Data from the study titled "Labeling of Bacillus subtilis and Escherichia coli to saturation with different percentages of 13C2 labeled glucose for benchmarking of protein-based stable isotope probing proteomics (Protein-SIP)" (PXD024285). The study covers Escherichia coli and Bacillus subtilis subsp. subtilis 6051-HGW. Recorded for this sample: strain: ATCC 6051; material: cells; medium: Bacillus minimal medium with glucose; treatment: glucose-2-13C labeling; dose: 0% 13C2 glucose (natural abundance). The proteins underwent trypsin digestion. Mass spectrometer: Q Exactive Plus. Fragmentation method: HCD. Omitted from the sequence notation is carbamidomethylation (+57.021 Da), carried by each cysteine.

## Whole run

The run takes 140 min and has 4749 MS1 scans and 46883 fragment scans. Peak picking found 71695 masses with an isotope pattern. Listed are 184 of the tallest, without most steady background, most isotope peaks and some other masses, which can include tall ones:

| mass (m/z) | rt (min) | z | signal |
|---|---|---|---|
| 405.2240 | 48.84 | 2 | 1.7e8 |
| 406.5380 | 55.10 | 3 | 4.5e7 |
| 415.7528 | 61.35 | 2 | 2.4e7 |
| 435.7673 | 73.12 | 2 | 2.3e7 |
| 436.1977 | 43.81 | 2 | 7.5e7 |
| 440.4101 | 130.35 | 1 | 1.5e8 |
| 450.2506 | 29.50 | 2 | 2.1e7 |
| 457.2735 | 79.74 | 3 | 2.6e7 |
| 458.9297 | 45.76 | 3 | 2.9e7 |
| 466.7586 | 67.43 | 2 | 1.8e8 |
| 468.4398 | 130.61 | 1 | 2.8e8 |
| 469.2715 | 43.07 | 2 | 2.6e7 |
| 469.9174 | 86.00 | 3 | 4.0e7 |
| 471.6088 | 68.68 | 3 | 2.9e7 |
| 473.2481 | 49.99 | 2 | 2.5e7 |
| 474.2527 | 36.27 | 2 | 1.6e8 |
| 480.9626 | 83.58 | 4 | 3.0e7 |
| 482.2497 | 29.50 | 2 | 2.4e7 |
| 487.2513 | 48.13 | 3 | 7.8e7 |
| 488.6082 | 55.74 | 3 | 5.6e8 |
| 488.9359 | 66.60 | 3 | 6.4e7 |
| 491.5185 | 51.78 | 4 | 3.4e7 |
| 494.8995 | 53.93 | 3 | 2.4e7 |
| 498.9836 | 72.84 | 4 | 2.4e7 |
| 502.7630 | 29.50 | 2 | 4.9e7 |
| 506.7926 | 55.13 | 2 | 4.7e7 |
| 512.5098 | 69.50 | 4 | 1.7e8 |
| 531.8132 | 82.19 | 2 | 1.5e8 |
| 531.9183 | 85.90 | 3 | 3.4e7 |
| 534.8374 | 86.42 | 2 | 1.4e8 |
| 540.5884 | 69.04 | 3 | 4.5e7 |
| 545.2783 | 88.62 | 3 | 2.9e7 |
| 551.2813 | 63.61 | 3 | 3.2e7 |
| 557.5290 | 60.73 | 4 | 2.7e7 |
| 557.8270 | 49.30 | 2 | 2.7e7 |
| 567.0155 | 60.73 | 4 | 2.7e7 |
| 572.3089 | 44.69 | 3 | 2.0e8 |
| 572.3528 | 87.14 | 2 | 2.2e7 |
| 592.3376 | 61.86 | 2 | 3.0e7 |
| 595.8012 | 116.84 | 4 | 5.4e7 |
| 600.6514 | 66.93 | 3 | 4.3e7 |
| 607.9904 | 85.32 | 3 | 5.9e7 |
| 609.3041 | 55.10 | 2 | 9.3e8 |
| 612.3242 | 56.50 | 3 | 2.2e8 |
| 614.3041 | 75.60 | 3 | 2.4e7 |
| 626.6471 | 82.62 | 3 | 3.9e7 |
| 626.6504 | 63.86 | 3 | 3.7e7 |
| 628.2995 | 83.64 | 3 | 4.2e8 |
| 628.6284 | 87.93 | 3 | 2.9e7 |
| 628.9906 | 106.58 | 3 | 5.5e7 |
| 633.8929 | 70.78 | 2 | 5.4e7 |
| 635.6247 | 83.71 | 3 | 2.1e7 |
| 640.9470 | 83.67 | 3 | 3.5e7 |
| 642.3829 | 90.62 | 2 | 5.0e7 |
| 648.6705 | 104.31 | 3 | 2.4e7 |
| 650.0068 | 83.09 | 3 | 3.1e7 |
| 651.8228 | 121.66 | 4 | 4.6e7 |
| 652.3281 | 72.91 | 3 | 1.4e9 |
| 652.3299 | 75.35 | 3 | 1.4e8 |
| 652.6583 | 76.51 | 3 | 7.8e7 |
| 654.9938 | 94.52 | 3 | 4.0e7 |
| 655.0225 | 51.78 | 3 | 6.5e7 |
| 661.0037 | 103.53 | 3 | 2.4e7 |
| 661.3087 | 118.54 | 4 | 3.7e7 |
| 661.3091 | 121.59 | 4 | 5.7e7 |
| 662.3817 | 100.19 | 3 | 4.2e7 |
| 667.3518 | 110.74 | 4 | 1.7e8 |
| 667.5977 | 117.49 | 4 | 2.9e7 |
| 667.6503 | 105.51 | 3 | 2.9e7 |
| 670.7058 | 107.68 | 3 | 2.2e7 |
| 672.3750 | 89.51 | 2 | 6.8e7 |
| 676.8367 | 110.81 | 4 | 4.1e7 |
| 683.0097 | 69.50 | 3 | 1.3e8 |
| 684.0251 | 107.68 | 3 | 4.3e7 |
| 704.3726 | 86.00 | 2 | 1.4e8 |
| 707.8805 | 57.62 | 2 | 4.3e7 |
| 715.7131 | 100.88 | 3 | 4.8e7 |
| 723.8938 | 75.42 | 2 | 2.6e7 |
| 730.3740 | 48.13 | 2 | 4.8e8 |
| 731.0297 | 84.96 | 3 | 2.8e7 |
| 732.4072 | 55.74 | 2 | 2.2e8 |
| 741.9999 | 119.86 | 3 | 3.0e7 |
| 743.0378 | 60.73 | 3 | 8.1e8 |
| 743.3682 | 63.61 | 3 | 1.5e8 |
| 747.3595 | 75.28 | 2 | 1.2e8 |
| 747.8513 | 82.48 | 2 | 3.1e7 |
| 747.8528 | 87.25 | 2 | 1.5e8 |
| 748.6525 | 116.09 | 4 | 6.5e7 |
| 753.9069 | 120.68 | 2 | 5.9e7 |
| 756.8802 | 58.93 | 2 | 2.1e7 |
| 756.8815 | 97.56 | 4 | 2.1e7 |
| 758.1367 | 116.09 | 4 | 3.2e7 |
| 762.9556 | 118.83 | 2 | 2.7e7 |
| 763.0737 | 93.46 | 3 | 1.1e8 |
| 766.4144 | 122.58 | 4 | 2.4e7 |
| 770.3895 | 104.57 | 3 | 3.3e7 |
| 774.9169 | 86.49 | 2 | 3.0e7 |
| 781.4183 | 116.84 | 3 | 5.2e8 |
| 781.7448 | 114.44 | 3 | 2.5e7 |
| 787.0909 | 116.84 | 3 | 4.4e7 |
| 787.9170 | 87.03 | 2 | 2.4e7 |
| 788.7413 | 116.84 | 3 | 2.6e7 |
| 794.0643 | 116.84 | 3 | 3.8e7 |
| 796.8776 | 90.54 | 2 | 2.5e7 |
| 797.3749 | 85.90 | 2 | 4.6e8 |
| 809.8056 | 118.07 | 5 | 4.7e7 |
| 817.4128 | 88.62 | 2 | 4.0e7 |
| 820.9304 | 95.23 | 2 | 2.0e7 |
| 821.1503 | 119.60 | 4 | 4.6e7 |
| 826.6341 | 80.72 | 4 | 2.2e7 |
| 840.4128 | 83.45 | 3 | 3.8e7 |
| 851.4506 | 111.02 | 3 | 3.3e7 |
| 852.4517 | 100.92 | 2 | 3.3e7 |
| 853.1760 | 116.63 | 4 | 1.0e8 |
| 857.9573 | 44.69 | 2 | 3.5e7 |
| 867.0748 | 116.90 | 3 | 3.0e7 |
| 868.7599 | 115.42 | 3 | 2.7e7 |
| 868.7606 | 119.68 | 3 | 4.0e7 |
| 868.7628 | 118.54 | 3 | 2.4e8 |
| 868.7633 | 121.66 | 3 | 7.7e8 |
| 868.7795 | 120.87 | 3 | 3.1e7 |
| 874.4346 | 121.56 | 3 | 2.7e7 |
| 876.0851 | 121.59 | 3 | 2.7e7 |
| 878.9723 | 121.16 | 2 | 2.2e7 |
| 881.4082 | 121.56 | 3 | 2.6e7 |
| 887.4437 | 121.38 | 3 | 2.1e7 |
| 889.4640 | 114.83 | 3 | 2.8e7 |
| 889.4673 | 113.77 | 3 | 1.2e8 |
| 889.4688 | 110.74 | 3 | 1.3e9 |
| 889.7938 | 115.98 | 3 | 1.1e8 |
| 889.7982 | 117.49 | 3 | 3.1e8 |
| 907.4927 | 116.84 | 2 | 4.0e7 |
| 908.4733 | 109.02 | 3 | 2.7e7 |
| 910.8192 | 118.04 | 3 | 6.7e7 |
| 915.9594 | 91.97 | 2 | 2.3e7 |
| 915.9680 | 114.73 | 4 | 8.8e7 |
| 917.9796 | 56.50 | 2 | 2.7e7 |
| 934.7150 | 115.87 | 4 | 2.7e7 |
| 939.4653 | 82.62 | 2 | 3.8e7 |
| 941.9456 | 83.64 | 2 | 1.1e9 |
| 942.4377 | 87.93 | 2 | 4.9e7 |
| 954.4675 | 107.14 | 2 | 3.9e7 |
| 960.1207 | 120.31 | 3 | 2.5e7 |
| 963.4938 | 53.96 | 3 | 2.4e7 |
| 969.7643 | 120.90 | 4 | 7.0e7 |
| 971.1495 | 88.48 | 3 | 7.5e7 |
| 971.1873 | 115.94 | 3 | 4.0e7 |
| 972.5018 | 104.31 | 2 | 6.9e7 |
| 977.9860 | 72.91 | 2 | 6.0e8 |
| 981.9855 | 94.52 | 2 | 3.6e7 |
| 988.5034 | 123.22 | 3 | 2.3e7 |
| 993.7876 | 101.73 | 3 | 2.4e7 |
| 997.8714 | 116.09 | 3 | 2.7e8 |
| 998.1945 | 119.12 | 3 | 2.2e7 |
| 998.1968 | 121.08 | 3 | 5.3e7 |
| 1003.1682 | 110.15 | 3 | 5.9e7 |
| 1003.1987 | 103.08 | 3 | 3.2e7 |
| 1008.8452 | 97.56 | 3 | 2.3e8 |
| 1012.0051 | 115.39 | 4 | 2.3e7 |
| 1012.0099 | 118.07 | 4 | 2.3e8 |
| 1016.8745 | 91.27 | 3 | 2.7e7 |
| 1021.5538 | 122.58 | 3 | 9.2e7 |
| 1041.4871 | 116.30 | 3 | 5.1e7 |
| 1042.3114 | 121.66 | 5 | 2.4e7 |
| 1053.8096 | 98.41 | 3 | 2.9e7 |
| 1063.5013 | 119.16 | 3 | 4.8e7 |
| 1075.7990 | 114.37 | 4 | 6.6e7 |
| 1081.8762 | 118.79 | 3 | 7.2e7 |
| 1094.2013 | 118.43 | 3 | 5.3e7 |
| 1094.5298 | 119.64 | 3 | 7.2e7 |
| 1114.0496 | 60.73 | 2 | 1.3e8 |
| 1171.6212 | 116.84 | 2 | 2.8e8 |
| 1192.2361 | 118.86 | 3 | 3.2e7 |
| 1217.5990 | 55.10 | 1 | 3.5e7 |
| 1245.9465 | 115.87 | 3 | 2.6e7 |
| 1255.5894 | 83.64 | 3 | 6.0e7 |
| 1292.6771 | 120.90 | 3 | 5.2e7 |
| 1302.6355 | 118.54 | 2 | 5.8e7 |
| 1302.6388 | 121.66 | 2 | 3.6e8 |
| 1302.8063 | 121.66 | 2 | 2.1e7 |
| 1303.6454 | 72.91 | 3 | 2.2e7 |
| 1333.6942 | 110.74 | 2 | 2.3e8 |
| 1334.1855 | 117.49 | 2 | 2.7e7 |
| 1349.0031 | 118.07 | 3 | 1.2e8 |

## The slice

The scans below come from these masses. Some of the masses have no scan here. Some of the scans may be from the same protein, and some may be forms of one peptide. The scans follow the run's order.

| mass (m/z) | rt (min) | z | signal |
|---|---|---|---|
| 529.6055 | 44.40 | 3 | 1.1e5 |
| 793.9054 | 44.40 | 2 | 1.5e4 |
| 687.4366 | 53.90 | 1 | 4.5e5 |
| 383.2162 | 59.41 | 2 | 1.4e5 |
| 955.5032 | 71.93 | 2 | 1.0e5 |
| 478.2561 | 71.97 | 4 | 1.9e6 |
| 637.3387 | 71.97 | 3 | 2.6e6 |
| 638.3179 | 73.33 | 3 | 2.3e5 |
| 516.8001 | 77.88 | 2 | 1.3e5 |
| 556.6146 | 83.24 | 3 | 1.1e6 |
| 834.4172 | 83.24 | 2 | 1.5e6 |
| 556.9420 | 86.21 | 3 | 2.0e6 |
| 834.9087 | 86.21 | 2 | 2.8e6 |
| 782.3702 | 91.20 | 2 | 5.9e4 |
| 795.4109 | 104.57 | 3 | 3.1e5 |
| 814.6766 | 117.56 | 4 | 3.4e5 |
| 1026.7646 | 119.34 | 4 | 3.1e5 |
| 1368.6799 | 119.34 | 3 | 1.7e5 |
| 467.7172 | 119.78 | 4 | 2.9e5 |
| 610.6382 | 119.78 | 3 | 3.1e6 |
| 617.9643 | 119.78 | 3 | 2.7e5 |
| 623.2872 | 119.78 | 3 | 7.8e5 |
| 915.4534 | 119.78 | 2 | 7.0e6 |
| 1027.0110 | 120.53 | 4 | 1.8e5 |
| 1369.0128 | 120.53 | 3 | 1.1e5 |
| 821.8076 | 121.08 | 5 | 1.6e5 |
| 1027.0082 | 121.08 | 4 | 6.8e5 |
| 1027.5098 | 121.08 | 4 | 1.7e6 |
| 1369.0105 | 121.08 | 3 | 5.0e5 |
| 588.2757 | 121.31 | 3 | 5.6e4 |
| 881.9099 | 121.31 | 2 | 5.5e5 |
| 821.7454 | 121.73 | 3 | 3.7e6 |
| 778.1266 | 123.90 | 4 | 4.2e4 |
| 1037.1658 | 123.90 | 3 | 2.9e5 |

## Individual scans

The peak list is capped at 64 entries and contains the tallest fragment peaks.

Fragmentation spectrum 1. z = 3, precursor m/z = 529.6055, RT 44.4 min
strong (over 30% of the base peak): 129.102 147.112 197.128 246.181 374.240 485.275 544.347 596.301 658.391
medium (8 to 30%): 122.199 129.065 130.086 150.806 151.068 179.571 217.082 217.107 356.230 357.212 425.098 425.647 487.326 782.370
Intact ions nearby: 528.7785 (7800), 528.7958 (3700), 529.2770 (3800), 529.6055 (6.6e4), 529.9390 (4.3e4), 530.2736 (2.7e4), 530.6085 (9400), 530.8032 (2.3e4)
Peak identities:
129.102,y1-H2O
130.086,y1-NH3
147.112,y1
246.181,y2
356.230,y3-H2O
357.212,y3-NH3
374.240,y3
485.275,internal IKDQ
487.326,y4
544.347,y5
596.301,b5-H2O
658.391,y6
782.370,b7-H2O
Putative IDs: {"EIKDQADENGIQVK": 0.90}

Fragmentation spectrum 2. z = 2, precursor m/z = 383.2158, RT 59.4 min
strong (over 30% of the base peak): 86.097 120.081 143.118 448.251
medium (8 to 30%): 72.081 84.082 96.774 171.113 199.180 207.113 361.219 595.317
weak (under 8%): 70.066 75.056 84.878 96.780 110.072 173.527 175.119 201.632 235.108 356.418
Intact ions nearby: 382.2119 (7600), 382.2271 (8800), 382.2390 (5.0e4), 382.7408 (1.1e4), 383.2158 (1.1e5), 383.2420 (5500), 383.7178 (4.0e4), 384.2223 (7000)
Peak identities:
72.081,imm. V
86.097,imm. L/I
120.081,imm. F
143.118,a2
171.113,b2
175.119,y1
207.113,internal FS-CO
235.108,internal FS
361.219,y3
448.251,y4
595.317,y5
Putative IDs: {"GIFSVSR": 0.95}

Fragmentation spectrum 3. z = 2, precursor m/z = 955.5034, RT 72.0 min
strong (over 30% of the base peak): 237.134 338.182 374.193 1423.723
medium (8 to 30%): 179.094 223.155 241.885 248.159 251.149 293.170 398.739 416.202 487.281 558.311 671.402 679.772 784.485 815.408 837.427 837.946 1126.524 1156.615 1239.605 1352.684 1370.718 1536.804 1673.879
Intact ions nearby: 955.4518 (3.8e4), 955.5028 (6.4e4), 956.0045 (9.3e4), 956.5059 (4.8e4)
Peak identities:
223.155,internal HI-CO
237.134,b2
248.159,y2
251.149,internal HI
374.193,b3
487.281,b4
558.311,b5
671.402,b6
784.485,b7
837.427,y15^2
1126.524,y10
1239.605,y11
1352.684,y12
1370.718,b13
1423.723,y13
1536.804,y14
1673.879,y15
Putative IDs: {"VHHIALLTDDIAAEYTK": 0.99}

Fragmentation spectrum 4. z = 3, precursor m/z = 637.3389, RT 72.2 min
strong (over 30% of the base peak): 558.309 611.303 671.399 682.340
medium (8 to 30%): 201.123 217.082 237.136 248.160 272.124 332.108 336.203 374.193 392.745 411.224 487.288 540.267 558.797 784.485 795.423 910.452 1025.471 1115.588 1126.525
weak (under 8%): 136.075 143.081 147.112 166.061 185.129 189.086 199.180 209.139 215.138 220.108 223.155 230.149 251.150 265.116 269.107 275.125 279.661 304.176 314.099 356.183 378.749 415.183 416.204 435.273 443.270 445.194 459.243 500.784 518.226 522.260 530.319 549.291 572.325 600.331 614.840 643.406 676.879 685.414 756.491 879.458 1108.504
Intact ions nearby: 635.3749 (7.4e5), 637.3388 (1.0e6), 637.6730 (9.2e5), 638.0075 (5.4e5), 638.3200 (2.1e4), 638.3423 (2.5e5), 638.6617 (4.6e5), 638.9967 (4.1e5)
The same neutral mass as scan 3, in a different charge state and at about the same time. Shared peaks include that scan's b2, b3, b5, b6, b7, y2 and y10.
Peak identities:
136.075,imm. Y
143.081,internal AA
147.112,y1
185.129,internal IA
189.086,internal TD-CO
209.139,a2
215.138,internal LT
217.082,internal TD
223.155,internal HI-CO
230.149,y2-H2O
237.136,b2
248.160,y2
251.150,internal HI
265.116,internal YT
272.124,internal AAE
275.125,internal HH
279.661,b5^2
314.099,internal TDD-H2O
332.108,internal TDD
336.203,b6^2
356.183,b3-H2O
374.193,b3
392.745,b7^2
411.224,y3
415.183,internal DDIA
435.273,internal HIAL
443.270,b8^2
445.194,internal LTDD
459.243,internal HHIA
500.784,b9^2
522.260,y4-H2O
530.319,a5
540.267,y4
549.291,b10-H2O^2
558.309,b5
611.303,y5
614.840,b11^2
643.406,a6
671.399,b6
682.340,y6
756.491,a7
784.485,b7
795.423,y7
910.452,y8
1025.471,y9
1115.588,b10
1126.525,y10
Putative IDs: {"VHHIALLTDDIAAEYTK": 0.99}

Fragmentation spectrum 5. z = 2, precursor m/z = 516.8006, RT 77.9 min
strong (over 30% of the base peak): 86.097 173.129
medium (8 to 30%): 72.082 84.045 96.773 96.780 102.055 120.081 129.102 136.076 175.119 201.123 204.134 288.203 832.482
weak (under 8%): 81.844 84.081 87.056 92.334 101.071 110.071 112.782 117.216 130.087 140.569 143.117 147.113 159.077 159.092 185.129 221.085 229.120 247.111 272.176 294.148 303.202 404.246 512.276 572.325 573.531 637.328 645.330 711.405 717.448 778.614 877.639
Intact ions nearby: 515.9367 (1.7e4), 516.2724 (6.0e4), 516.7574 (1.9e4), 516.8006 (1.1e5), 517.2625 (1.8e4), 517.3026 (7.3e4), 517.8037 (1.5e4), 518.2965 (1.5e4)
Peak identities:
72.082,imm. V
84.081,imm. K-NH3
86.097,imm. L/I
129.102,y1-H2O
130.087,y1-NH3
147.113,y1
173.129,a2
201.123,b2
204.134,y2
229.120,internal ID
303.202,y3
404.246,y4
717.448,y7
832.482,y8
Putative IDs: {"SIDSLLTVGK": 0.99}

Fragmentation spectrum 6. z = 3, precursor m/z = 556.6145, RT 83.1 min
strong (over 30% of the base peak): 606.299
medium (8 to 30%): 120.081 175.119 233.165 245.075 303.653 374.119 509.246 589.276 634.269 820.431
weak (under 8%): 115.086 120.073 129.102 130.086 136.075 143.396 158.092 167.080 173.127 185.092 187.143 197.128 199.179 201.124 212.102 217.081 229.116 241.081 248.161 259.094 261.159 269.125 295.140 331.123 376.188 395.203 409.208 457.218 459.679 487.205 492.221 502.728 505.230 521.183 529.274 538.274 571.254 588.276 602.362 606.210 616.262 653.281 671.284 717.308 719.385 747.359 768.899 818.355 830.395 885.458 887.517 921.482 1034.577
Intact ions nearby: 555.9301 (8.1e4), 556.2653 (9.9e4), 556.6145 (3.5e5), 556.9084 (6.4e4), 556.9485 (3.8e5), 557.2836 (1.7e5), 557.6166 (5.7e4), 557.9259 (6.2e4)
Peak identities:
120.081,imm. F
136.075,imm. Y
158.092,y1-NH3
175.119,y1
201.124,internal ID-CO
212.102,internal PN
217.081,internal DE-CO
229.116,internal ID
233.165,a2
241.081,internal EE-H2O
245.075,internal DE
259.094,internal EE
261.159,b2
269.125,internal PNG
295.140,y5-NH3^2
303.653,y5^2
374.119,internal DEE
376.188,b3
395.203,y3
487.205,internal IDEE
492.221,y4-NH3
505.230,b4
509.246,y4
589.276,y5-NH3
606.299,y5
616.262,b5-H2O
634.269,b5
719.385,y6
747.359,b6
820.431,y7
830.395,b7-H2O
921.482,y8
1034.577,y9
Putative IDs: {"FIDEEITTLPNGYR": 0.99}

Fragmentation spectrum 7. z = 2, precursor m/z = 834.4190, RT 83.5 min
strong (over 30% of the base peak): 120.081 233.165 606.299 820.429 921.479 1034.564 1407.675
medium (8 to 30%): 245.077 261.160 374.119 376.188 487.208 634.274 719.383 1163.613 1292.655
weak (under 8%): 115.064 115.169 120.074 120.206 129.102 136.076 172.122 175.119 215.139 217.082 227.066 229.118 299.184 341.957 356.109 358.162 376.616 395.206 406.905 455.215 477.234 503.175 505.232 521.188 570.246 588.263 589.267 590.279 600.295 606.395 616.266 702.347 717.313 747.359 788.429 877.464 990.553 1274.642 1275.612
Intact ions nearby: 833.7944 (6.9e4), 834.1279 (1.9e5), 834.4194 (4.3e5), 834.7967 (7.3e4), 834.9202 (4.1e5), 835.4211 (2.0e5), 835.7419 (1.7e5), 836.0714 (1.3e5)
Same neutral mass as scan 6, at another charge and at about the same time. Recurring here: scan 6's b6, y1, y3, y5, y6, y7, y8 and y9.
Peak identities:
120.081,imm. F
136.076,imm. Y
175.119,y1
215.139,internal IT
217.082,internal DE-CO
227.066,internal DE-H2O
229.118,internal ID
233.165,a2
245.077,internal DE
261.160,b2
356.109,internal DEE-H2O
358.162,internal IDE
374.119,internal DEE
376.188,b3
395.206,y3
477.234,a4
487.208,internal IDEE
505.232,b4
589.267,y5-NH3
606.299,y5
616.266,b5-H2O
634.274,b5
702.347,y6-NH3
719.383,y6
747.359,b6
820.429,y7
921.479,y8
1034.564,y9
1163.613,y10
1274.642,y11-H2O
1275.612,y11-NH3
1292.655,y11
1407.675,y12
Putative IDs: {"FIDEEITTLPNGYR": 0.99}

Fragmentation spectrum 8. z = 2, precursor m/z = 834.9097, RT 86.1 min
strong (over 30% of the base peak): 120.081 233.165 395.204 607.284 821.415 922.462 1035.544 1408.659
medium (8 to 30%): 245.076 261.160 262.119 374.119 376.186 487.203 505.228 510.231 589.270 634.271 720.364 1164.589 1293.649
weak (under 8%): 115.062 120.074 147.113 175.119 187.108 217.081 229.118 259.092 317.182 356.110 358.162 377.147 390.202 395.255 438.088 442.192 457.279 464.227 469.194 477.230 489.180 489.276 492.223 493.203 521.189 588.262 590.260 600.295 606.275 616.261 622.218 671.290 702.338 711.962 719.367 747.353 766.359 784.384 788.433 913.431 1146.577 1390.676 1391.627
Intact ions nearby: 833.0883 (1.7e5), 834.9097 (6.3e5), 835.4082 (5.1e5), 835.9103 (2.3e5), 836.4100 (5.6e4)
Against scan 7, the neutral mass is about 0.98 Da heavier. The peaks in common include scan 7's b2, b3, b4, b5, b6, y1 and y3. Shifted by that mass: that scan's y5 to 607.284, y6 to 720.364, y7 to 821.415, y8 to 922.462, y9 to 1035.544.
Peak identities:
120.081,imm. F
175.119,y1
217.081,internal DE-CO
229.118,internal ID
233.165,a2
245.076,internal DE
259.092,internal EE
261.160,b2
356.110,internal DEE-H2O
358.162,internal IDE
374.119,internal DEE
376.186,b3
395.204,y3
487.203,internal IDEE
492.223,y4-H2O
493.203,y4-NH3
505.228,b4
510.231,y4
590.260,y5-NH3
606.275,a5
607.284,y5
616.261,b5-H2O
634.271,b5
720.364,y6
747.353,b6
821.415,y7
922.462,y8
1035.544,y9
1146.577,y10-H2O
1164.589,y10
1391.627,y12-NH3
1408.659,y12
Putative IDs: {"FIDEEITTLPN[+0.9840]GYR": 0.99}

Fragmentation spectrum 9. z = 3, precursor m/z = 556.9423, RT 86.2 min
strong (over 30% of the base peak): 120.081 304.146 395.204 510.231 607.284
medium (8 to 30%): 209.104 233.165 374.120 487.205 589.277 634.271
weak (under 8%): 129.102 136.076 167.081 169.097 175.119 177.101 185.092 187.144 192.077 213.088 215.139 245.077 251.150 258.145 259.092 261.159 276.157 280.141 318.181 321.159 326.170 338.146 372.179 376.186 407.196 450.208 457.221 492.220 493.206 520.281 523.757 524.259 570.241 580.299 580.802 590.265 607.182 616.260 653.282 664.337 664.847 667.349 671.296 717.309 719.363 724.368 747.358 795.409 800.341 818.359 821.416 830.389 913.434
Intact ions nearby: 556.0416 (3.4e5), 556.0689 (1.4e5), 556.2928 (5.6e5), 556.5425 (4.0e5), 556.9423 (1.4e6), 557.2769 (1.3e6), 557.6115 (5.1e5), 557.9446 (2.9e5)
The same neutral mass as scan 8, in a different charge state and at about the same time. Recurring here: scan 8's b3, b5, b6, y1, y3, y4, y5 and y7.
Peak identities:
120.081,imm. F
136.076,imm. Y
175.119,y1
185.092,internal PN[+0.9840]-CO
187.144,internal IT-CO
213.088,internal PN[+0.9840]
215.139,internal IT
233.165,a2
245.077,internal DE
259.092,internal EE
261.159,b2
304.146,y5^2
321.159,y2-NH3
326.170,internal LPN[+0.9840]
372.179,internal EEI
374.120,internal DEE
376.186,b3
395.204,y3
487.205,internal IDEE
492.220,y4-H2O
493.206,y4-NH3
510.231,y4
607.284,y5
616.260,b5-H2O
634.271,b5
719.363,a6
747.358,b6
821.416,y7
830.389,b7-H2O
Putative IDs: {"FIDEEITTLPN[+0.9840]GYR": 0.99}

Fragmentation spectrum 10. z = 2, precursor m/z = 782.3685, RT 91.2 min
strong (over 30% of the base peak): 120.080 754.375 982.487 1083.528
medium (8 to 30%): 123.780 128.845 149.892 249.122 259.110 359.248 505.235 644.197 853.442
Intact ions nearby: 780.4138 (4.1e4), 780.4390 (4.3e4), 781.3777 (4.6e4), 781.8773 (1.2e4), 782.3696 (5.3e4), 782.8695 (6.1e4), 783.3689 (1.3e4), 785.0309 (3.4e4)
Peak identities:
120.080,imm. F
249.122,a2
259.110,b2-H2O
754.375,y6
853.442,y7
982.487,y8
1083.528,y9
Putative IDs: {"EFGFTEVTFTETR": 0.90}

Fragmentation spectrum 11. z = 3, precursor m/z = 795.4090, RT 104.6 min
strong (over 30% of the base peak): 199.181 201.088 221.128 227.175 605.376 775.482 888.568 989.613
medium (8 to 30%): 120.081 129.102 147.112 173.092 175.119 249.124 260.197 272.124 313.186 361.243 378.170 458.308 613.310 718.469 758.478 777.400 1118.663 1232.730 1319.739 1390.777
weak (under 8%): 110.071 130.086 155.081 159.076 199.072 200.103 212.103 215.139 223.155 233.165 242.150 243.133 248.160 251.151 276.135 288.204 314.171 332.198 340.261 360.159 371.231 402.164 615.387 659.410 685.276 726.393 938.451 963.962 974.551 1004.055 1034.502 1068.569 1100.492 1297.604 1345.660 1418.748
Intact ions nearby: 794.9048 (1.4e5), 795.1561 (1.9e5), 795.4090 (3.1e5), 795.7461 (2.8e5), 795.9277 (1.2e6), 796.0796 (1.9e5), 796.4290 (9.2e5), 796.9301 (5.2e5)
Peak identities:
120.081,imm. F
129.102,y1-H2O
130.086,y1-NH3
147.112,y1
221.128,a2
248.160,y2
249.124,b2
360.159,b3-H2O
361.243,y3
371.231,y7-NH3^2
378.170,b3
659.410,y6
758.478,y7
974.551,y9
1004.055,y18^2
1068.569,y19^2
1297.604,b11
1418.748,y13
Putative IDs: {"TFELEFAKDTDLSEVQAVLTK": 0.99}
Likely interfering peptide: AEASNETIGLFGLLR (2+, m/z 795.93): y1 175.119, b2 201.088, b3 272.124, y2 288.204, y4 458.308, y5 605.376, y7 775.482, y8 888.568, y9 989.613, y10 1118.663, y12 1319.739, y13 1390.777

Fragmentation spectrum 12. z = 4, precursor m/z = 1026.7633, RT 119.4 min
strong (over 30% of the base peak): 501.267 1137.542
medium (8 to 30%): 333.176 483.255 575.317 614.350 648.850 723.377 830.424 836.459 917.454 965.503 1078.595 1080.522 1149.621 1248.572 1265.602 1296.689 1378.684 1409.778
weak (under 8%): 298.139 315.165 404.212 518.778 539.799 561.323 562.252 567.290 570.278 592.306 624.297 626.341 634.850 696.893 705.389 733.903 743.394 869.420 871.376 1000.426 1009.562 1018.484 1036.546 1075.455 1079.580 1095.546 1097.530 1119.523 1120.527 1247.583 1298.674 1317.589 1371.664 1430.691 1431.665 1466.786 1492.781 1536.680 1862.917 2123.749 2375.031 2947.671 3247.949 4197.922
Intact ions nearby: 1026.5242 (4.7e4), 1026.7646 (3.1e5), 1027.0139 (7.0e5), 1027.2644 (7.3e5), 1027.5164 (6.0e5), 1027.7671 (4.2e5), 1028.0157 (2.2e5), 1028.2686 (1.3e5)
Peak identities:
298.139,internal PAE
315.165,y3-H2O
333.176,y3
404.212,y4
483.255,b9^2
501.267,y5
539.799,b10^2
567.290,b5
570.278,internal PETEI
575.317,b11^2
614.350,y6
624.297,y12-H2O^2
648.850,b12^2
705.389,b13^2
723.377,b7
733.903,b14^2
743.394,y7
830.424,y8
836.459,b8
917.454,y9
965.503,b9
1078.595,b10
1080.522,y10
1095.546,y20^2
1119.523,y11-H2O
1120.527,y11-NH3
1137.542,y11
1149.621,b11
1247.583,y12-H2O
1248.572,y12-NH3
1265.602,y12
1296.689,b12
1378.684,y13
1409.778,b13
1466.786,b14
1862.917,y17
Putative IDs: {"ITHTNGVIELAFLGFEDGPETEIELIQGYSSELPAEGK": 0.99}

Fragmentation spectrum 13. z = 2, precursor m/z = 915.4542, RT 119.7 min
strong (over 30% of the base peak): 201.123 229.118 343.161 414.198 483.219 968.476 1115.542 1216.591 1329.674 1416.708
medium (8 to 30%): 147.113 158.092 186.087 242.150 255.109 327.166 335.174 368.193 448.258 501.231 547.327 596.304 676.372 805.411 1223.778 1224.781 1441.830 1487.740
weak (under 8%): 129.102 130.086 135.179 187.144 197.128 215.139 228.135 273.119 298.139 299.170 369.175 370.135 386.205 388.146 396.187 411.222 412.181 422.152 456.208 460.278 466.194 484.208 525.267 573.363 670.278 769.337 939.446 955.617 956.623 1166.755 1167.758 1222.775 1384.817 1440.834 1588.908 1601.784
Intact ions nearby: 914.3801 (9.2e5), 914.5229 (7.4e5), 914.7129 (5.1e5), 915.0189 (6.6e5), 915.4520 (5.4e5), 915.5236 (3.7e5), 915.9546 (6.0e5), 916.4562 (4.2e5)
Peak identities:
129.102,y1-H2O
130.086,y1-NH3
147.113,y1
158.092,internal NA-CO
186.087,internal NA
187.144,internal IT-CO
197.128,internal IT-H2O
201.123,a2
215.139,internal IT
228.135,internal IN
229.118,b2
255.109,internal NAS-H2O
273.119,internal NAS
299.170,internal INA
335.174,y3
343.161,b3
386.205,a4
396.187,b4-H2O
414.198,b4
448.258,y4
483.219,b5-H2O
484.208,b5-NH3
501.231,b5
525.267,internal ITFY
547.327,y5
596.304,b6-H2O
676.372,y6
805.411,y7
968.476,y8
1115.542,y9
1216.591,y10
1329.674,y11
1416.708,y12
1487.740,y13
1601.784,y14
Putative IDs: {"DINASITFYEEVLGMK": 0.99}
Likely interfering peptide: AAVFGCGPIGLLVIEALK (2+, m/z 914.52): b3 242.150, y4 460.278, y5 573.363, y9 955.617, y12 1222.775

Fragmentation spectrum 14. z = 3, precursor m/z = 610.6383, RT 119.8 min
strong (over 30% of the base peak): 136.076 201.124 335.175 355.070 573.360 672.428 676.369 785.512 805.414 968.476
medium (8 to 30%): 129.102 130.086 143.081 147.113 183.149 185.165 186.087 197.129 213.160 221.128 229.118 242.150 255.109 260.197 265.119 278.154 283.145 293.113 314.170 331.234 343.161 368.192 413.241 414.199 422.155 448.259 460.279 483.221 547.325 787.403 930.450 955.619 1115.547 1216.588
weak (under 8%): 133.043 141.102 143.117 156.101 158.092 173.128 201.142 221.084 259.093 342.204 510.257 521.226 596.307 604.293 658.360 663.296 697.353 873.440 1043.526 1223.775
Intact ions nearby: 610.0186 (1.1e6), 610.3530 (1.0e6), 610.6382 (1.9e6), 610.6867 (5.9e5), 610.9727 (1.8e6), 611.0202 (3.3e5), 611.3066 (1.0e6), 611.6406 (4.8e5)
The same neutral mass as scan 13, at another charge and at about the same time. The peaks in common include scan 13's y3, y4, y5, y6, y7, y8, y9 and y10.
Peak identities:
129.102,y1-H2O
130.086,y1-NH3
136.076,imm. Y
147.113,y1
158.092,internal NA-CO
185.165,internal VL-CO
186.087,internal NA
201.124,a2
213.160,internal VL
229.118,b2
259.093,internal EE
265.119,internal YE-CO
278.154,y2
293.113,internal YE
335.175,y3
342.204,internal EVL
343.161,b3
414.199,b4
422.155,internal YEE
448.259,y4
483.221,b5-H2O
521.226,internal YEEV
547.325,y5
596.307,b6-H2O
658.360,y6-H2O
676.369,y6
697.353,b7-H2O
787.403,y7-H2O
805.414,y7
968.476,y8
1115.547,y9
1216.588,y10
Putative IDs: {"DINASITFYEEVLGMK": 0.99}
Likely interfering peptide: AAVFGCGPIGLLVIEALK (3+, m/z 610.02): b2 143.081, b3 242.150, y2 260.197, y3 331.234, y4 460.279, y5 573.360, b7 663.296, y6 672.428, y7 785.512, b10 930.450, y9 955.619

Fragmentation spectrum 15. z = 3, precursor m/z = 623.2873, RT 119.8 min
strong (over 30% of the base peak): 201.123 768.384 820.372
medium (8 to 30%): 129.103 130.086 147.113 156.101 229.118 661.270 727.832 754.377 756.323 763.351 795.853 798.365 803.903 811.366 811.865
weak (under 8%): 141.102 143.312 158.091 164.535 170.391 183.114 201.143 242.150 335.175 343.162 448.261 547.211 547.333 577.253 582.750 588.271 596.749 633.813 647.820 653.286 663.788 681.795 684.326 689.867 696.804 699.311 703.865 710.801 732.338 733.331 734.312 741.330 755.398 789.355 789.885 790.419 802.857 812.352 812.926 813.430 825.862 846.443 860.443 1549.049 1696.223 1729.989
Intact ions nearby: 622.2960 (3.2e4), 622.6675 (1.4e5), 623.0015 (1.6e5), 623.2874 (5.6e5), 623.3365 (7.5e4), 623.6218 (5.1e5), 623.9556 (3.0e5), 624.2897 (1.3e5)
Relative to scan 13, this peptide measures about 37.95 Da heavier. Recurring here: scan 13's b2, b3, y1, y3, y4 and y5.
Peak identities:
129.103,y1-H2O
130.086,y1-NH3
147.113,y1
201.123,a2
229.118,b2
335.175,y3
343.162,b3
448.261,y4
547.333,y5
577.253,y9^2
684.326,y11^2
727.832,y12^2
763.351,y13^2
811.366,y14-H2O^2
811.865,y14-NH3^2
820.372,y14^2
Putative IDs: {"DINASITFYEEVLGMK with a calcium ion in place of two protons (+37.947 Da); the site is not settled": 0.90}

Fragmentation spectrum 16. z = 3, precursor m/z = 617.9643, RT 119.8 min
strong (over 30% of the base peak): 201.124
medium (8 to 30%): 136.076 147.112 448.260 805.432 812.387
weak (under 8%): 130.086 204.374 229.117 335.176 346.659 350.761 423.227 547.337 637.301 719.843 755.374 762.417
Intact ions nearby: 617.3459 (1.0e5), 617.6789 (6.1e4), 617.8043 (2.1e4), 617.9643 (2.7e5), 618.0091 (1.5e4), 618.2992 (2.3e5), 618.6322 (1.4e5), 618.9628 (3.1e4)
Peak identities:
130.086,y1-NH3
136.076,imm. Y
147.112,y1
201.124,a2
229.117,b2
335.176,y3
448.260,y4
547.337,y5
719.843,y12^2
755.374,y13^2
812.387,y14^2
Putative IDs: {"DINASITFYEEVLGMK with a sodium ion in place of a proton (+21.982 Da) (unlocalised)": 0.40}

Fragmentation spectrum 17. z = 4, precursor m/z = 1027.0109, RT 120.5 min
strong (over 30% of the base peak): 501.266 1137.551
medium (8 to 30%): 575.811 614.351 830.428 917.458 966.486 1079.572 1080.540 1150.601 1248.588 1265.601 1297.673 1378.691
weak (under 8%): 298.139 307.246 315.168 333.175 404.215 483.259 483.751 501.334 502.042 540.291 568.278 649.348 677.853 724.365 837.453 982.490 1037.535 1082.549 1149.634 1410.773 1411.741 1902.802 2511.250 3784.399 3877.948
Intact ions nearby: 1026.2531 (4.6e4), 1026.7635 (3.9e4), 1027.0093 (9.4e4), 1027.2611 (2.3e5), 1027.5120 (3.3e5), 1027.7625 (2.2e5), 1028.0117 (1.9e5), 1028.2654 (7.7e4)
Relative to scan 12, this peptide measures about 0.99 Da heavier. Recurring here: that scan's y5, y6, y8, y9, y10, y11, y12 and y13. Shifted by that mass, divided by the ion's charge: scan 12's b5 to 568.278, b7 to 724.365, b8 to 837.453, b9 to 966.486, b9^2 to 483.751.
Peak identities:
298.139,internal PAE
315.168,y3-H2O
333.175,y3
404.215,y4
483.259,y5-H2O
483.751,b9^2
501.266,y5
540.291,b10^2
568.278,b5
575.811,b11^2
614.351,y6
649.348,b12^2
724.365,b7
830.428,y8
837.453,b8
917.458,y9
966.486,b9
982.490,y18^2
1079.572,b10
1080.540,y10
1137.551,y11
1150.601,b11
1248.588,y12-NH3
1265.601,y12
1297.673,b12
1378.691,y13
1410.773,b13
Putative IDs: {"ITHTN[+0.9840]GVIELAFLGFEDGPETEIELIQGYSSELPAEGK": 0.90}

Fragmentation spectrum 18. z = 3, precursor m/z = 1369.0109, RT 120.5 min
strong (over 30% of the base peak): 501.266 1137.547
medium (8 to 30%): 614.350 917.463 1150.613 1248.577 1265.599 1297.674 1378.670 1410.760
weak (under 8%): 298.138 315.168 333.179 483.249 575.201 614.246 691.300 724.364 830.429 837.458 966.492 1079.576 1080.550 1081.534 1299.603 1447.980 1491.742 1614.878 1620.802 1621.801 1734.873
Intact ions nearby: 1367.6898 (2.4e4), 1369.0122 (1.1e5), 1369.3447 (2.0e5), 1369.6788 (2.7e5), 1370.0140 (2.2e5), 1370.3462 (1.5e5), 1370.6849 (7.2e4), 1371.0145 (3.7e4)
The same neutral mass as scan 17, in a different charge state and at about the same time. The peaks in common include scan 17's y3, y5, y6, y8, y9, y11, y12 and y13.
Peak identities:
298.138,internal PAE
315.168,y3-H2O
333.179,y3
483.249,y5-H2O
501.266,y5
614.350,y6
724.364,b7
830.429,y8
837.458,b8
917.463,y9
966.492,b9
1079.576,b10
1137.547,y11
1150.613,b11
1248.577,y12-NH3
1265.599,y12
1297.674,b12
1378.670,y13
1410.760,b13
1491.742,y14
1614.878,b15
1620.802,y15
1621.801,y15+i
Putative IDs: {"ITHTN[+0.9840]GVIELAFLGFEDGPETEIELIQGYSSELPAEGK": 0.80}

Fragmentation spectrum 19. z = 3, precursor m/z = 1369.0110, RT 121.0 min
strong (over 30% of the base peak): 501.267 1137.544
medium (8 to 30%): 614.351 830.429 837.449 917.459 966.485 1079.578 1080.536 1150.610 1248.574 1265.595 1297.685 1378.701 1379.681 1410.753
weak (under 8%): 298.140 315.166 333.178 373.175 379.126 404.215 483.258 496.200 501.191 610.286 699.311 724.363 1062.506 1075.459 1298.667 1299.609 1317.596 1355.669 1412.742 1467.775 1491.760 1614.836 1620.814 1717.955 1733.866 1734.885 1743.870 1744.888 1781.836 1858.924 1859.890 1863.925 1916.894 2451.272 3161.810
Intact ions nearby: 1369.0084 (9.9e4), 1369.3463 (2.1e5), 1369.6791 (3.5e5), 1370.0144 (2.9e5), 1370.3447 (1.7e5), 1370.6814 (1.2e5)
Same neutral mass as scan 17, at another charge. Shared peaks include that scan's y5, y6, y8, y9, y10, y11, y12 and y13.
Peak identities:
298.140,internal PAE
315.166,y3-H2O
333.178,y3
373.175,internal TN[+0.9840]GV
404.215,y4
483.258,y5-H2O
501.267,y5
614.351,y6
724.363,b7
830.429,y8
837.449,b8
917.459,y9
966.485,b9
1062.506,y10-H2O
1079.578,b10
1080.536,y10
1137.544,y11
1150.610,b11
1248.574,y12-NH3
1265.595,y12
1297.685,b12
1355.669,b25-NH3^2
1378.701,y13
1410.753,b13
1467.775,b14
1491.760,y14
1614.836,b15
1620.814,y15
1733.866,y16
1743.870,b16
1858.924,b17
Putative IDs: {"ITHTN[+0.9840]GVIELAFLGFEDGPETEIELIQGYSSELPAEGK": 0.85}

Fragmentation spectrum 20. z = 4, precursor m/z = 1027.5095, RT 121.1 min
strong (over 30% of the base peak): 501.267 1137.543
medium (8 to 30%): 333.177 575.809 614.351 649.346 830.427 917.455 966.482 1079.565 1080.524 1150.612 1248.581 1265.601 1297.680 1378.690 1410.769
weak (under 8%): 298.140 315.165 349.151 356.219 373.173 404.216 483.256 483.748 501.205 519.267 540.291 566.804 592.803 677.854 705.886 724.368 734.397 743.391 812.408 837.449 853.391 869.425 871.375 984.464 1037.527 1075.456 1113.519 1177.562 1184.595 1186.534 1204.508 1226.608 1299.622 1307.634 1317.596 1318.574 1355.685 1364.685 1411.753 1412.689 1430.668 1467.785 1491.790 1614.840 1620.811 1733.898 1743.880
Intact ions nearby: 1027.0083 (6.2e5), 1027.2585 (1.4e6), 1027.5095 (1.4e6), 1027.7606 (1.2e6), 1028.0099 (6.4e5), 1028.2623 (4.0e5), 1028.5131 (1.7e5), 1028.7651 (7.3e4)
Peak identities:
298.140,internal PAE
315.165,y3-H2O
333.177,y3
349.151,internal QGY
356.219,internal IEL
373.173,internal TN[+0.9840]GV
404.216,y4
483.256,y5-H2O
483.748,b9^2
501.267,y5
540.291,b10^2
566.804,b11-H2O^2
575.809,b11^2
614.351,y6
649.346,b12^2
705.886,b13^2
724.368,b7
734.397,b14^2
743.391,y7
812.408,y8-H2O
830.427,y8
837.449,b8
917.455,y9
966.482,b9
1079.565,b10
1080.524,y10
1137.543,y11
1150.612,b11
1177.562,b22-H2O^2
1248.581,y12-NH3
1265.601,y12
1297.680,b12
1307.634,b24^2
1378.690,y13
1410.769,b13
1467.785,b14
1614.840,b15
1620.811,y15
1733.898,y16
Putative IDs: {"ITHTN[+0.9840]GVIELAFLGFEDGPETEIELIQGYSSELPAEGK picked at isotope +2": 0.90}

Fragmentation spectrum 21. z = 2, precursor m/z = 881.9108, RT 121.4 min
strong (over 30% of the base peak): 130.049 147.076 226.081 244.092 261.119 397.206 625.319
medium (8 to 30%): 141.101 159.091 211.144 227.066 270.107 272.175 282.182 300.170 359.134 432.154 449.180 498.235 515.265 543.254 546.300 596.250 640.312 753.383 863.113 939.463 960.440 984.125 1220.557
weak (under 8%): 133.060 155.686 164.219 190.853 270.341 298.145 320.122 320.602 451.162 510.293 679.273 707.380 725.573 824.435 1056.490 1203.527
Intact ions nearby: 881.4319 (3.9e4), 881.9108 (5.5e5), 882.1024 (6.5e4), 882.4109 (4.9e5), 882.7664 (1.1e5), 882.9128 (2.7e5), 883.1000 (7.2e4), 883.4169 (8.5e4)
Peak identities:
130.049,y1-NH3
147.076,y1
159.091,imm. W
211.144,internal PL
244.092,y2-NH3
261.119,y2
272.175,a2
282.182,internal APL
300.170,b2
320.122,internal DFG
359.134,internal WGD
397.206,internal DAPL
432.154,y4-NH3
449.180,y4
451.162,internal DFGM
510.293,internal PLADL
543.254,b5
596.250,y5
625.319,internal PLADLD
640.312,b6
753.383,b7
824.435,b8
939.463,b9
1203.527,y11-NH3
1220.557,y11
Putative IDs: {"LWGDAPLADLDFGMNQ": 0.99}

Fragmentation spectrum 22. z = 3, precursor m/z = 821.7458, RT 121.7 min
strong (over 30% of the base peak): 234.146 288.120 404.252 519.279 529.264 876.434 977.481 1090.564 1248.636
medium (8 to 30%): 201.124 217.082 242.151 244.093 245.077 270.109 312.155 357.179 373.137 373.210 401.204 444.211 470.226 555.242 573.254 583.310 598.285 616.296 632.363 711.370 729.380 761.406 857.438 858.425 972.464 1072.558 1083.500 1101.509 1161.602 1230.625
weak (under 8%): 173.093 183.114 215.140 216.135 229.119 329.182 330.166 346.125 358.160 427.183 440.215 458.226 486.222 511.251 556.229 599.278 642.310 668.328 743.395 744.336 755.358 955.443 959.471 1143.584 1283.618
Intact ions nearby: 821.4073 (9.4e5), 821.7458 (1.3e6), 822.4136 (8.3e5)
Peak identities: no assignments
Putative IDs: unknown

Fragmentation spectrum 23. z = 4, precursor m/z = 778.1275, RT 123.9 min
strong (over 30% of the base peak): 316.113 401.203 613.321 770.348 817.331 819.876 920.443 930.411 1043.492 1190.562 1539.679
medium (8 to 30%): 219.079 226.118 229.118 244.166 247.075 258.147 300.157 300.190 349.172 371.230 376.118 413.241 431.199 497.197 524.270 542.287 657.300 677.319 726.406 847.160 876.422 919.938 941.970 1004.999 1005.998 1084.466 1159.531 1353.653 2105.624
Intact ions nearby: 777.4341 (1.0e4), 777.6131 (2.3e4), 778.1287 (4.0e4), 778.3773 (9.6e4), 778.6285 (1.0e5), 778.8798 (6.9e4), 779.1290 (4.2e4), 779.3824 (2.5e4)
Peak identities:
219.079,internal DM-CO
229.118,internal DI
247.075,internal DM
258.147,internal GIS
300.157,internal ALD
300.190,internal SLV
316.113,b3
349.172,y3
371.230,internal GISL
376.118,internal DME
413.241,internal DILA
431.199,internal ALDM
524.270,b5-H2O
542.287,b5
613.321,b6
657.300,y6
677.319,y11^2
726.406,b7
770.348,y13^2
817.331,y7
819.876,y14^2
876.422,y15^2
919.938,y16^2
930.411,y8
1004.999,y18^2
1043.492,y9
1190.562,y10
1539.679,y13
Putative IDs: {"AEDILALDMEGISLVADYFLICHGNSDK": 0.99}

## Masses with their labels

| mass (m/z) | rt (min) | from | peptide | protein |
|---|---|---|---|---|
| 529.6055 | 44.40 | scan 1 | EIKDQADENGIQVK | rsfS |
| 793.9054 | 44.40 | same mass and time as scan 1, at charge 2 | EIKDQADENGIQVK | rsfS |
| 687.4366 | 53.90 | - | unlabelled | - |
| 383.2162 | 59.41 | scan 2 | GIFSVSR | yozO |
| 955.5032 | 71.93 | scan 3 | VHHIALLTDDIAAEYTK | ywbC |
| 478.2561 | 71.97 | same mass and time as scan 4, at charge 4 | VHHIALLTDDIAAEYTK | ywbC |
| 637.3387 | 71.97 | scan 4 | VHHIALLTDDIAAEYTK | ywbC |
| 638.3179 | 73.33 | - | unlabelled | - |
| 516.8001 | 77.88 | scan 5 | SIDSLLTVGK | fliI |
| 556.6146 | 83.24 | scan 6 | FIDEEITTLPNGYR | ywbC |
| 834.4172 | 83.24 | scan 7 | FIDEEITTLPNGYR | ywbC |
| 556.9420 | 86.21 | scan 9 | FIDEEITTLPN[+0.9840]GYR | ywbC |
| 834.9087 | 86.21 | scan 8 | FIDEEITTLPN[+0.9840]GYR | ywbC |
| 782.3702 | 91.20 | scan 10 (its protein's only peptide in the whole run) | EFGFTEVTFTETR | rsiX (rests on one peptide) |
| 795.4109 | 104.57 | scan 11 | TFELEFAKDTDLSEVQAVLTK | yozO |
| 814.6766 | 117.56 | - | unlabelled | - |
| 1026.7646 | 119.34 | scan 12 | ITHTNGVIELAFLGFEDGPETEIELIQGYSSELPAEGK | ywbC |
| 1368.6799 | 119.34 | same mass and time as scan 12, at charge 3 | ITHTNGVIELAFLGFEDGPETEIELIQGYSSELPAEGK | ywbC |
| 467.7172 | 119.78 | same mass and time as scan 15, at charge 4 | DINASITFYEEVLGMK + a calcium ion in place of two protons (+37.947 Da) (site open) | ywbC |
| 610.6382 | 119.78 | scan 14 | DINASITFYEEVLGMK | ywbC |
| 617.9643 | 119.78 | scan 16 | DINASITFYEEVLGMK and a sodium ion in place of a proton (+21.982 Da), position not fixed by the fragments (only a guess) | ywbC, if the peptide is right |
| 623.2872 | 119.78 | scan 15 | DINASITFYEEVLGMK with a calcium ion in place of two protons (+37.947 Da); the site is not settled | ywbC |
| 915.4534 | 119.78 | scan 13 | DINASITFYEEVLGMK | ywbC |
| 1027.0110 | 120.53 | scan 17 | ITHTN[+0.9840]GVIELAFLGFEDGPETEIELIQGYSSELPAEGK | ywbC |
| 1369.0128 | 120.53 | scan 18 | ITHTN[+0.9840]GVIELAFLGFEDGPETEIELIQGYSSELPAEGK (uncertain) | ywbC, if the peptide is right |
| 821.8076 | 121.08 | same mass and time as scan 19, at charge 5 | ITHTN[+0.9840]GVIELAFLGFEDGPETEIELIQGYSSELPAEGK | ywbC |
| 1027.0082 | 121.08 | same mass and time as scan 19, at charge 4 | ITHTN[+0.9840]GVIELAFLGFEDGPETEIELIQGYSSELPAEGK | ywbC |
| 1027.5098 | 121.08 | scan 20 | ITHTN[+0.9840]GVIELAFLGFEDGPETEIELIQGYSSELPAEGK picked at isotope +2 | ywbC |
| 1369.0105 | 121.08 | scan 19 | ITHTN[+0.9840]GVIELAFLGFEDGPETEIELIQGYSSELPAEGK | ywbC |
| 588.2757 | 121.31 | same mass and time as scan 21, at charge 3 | LWGDAPLADLDFGMNQ | rsfS |
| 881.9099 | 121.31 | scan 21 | LWGDAPLADLDFGMNQ | rsfS |
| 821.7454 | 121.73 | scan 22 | unlabelled | - |
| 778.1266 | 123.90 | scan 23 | AEDILALDMEGISLVADYFLICHGNSDK | rsfS |
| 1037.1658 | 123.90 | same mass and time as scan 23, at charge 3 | AEDILALDMEGISLVADYFLICHGNSDK | rsfS |

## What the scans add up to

- Scans 1, 21 and 23: 3 peptides of Ribosomal silencing factor RsfS (rsfS, P54457). These scans cover residues 19-46, 54-67 and 103-118 of its 118 residues.
- Scans 2 and 11: 2 peptides of Uncharacterized protein YozO (yozO, O31847). These scans cover residues 2-8 and 90-110 of its 114 residues.
- Scans 3, 4, 6, 7, 8, 9, 12, 13, 14, 15, 17, 19 and 20: 4 peptides of Uncharacterized protein YwbC (ywbC, P39586). These scans cover residues 14-29, 34-88 and 96-109 of its 126 residues. Scans 16 and 18 may belong here too.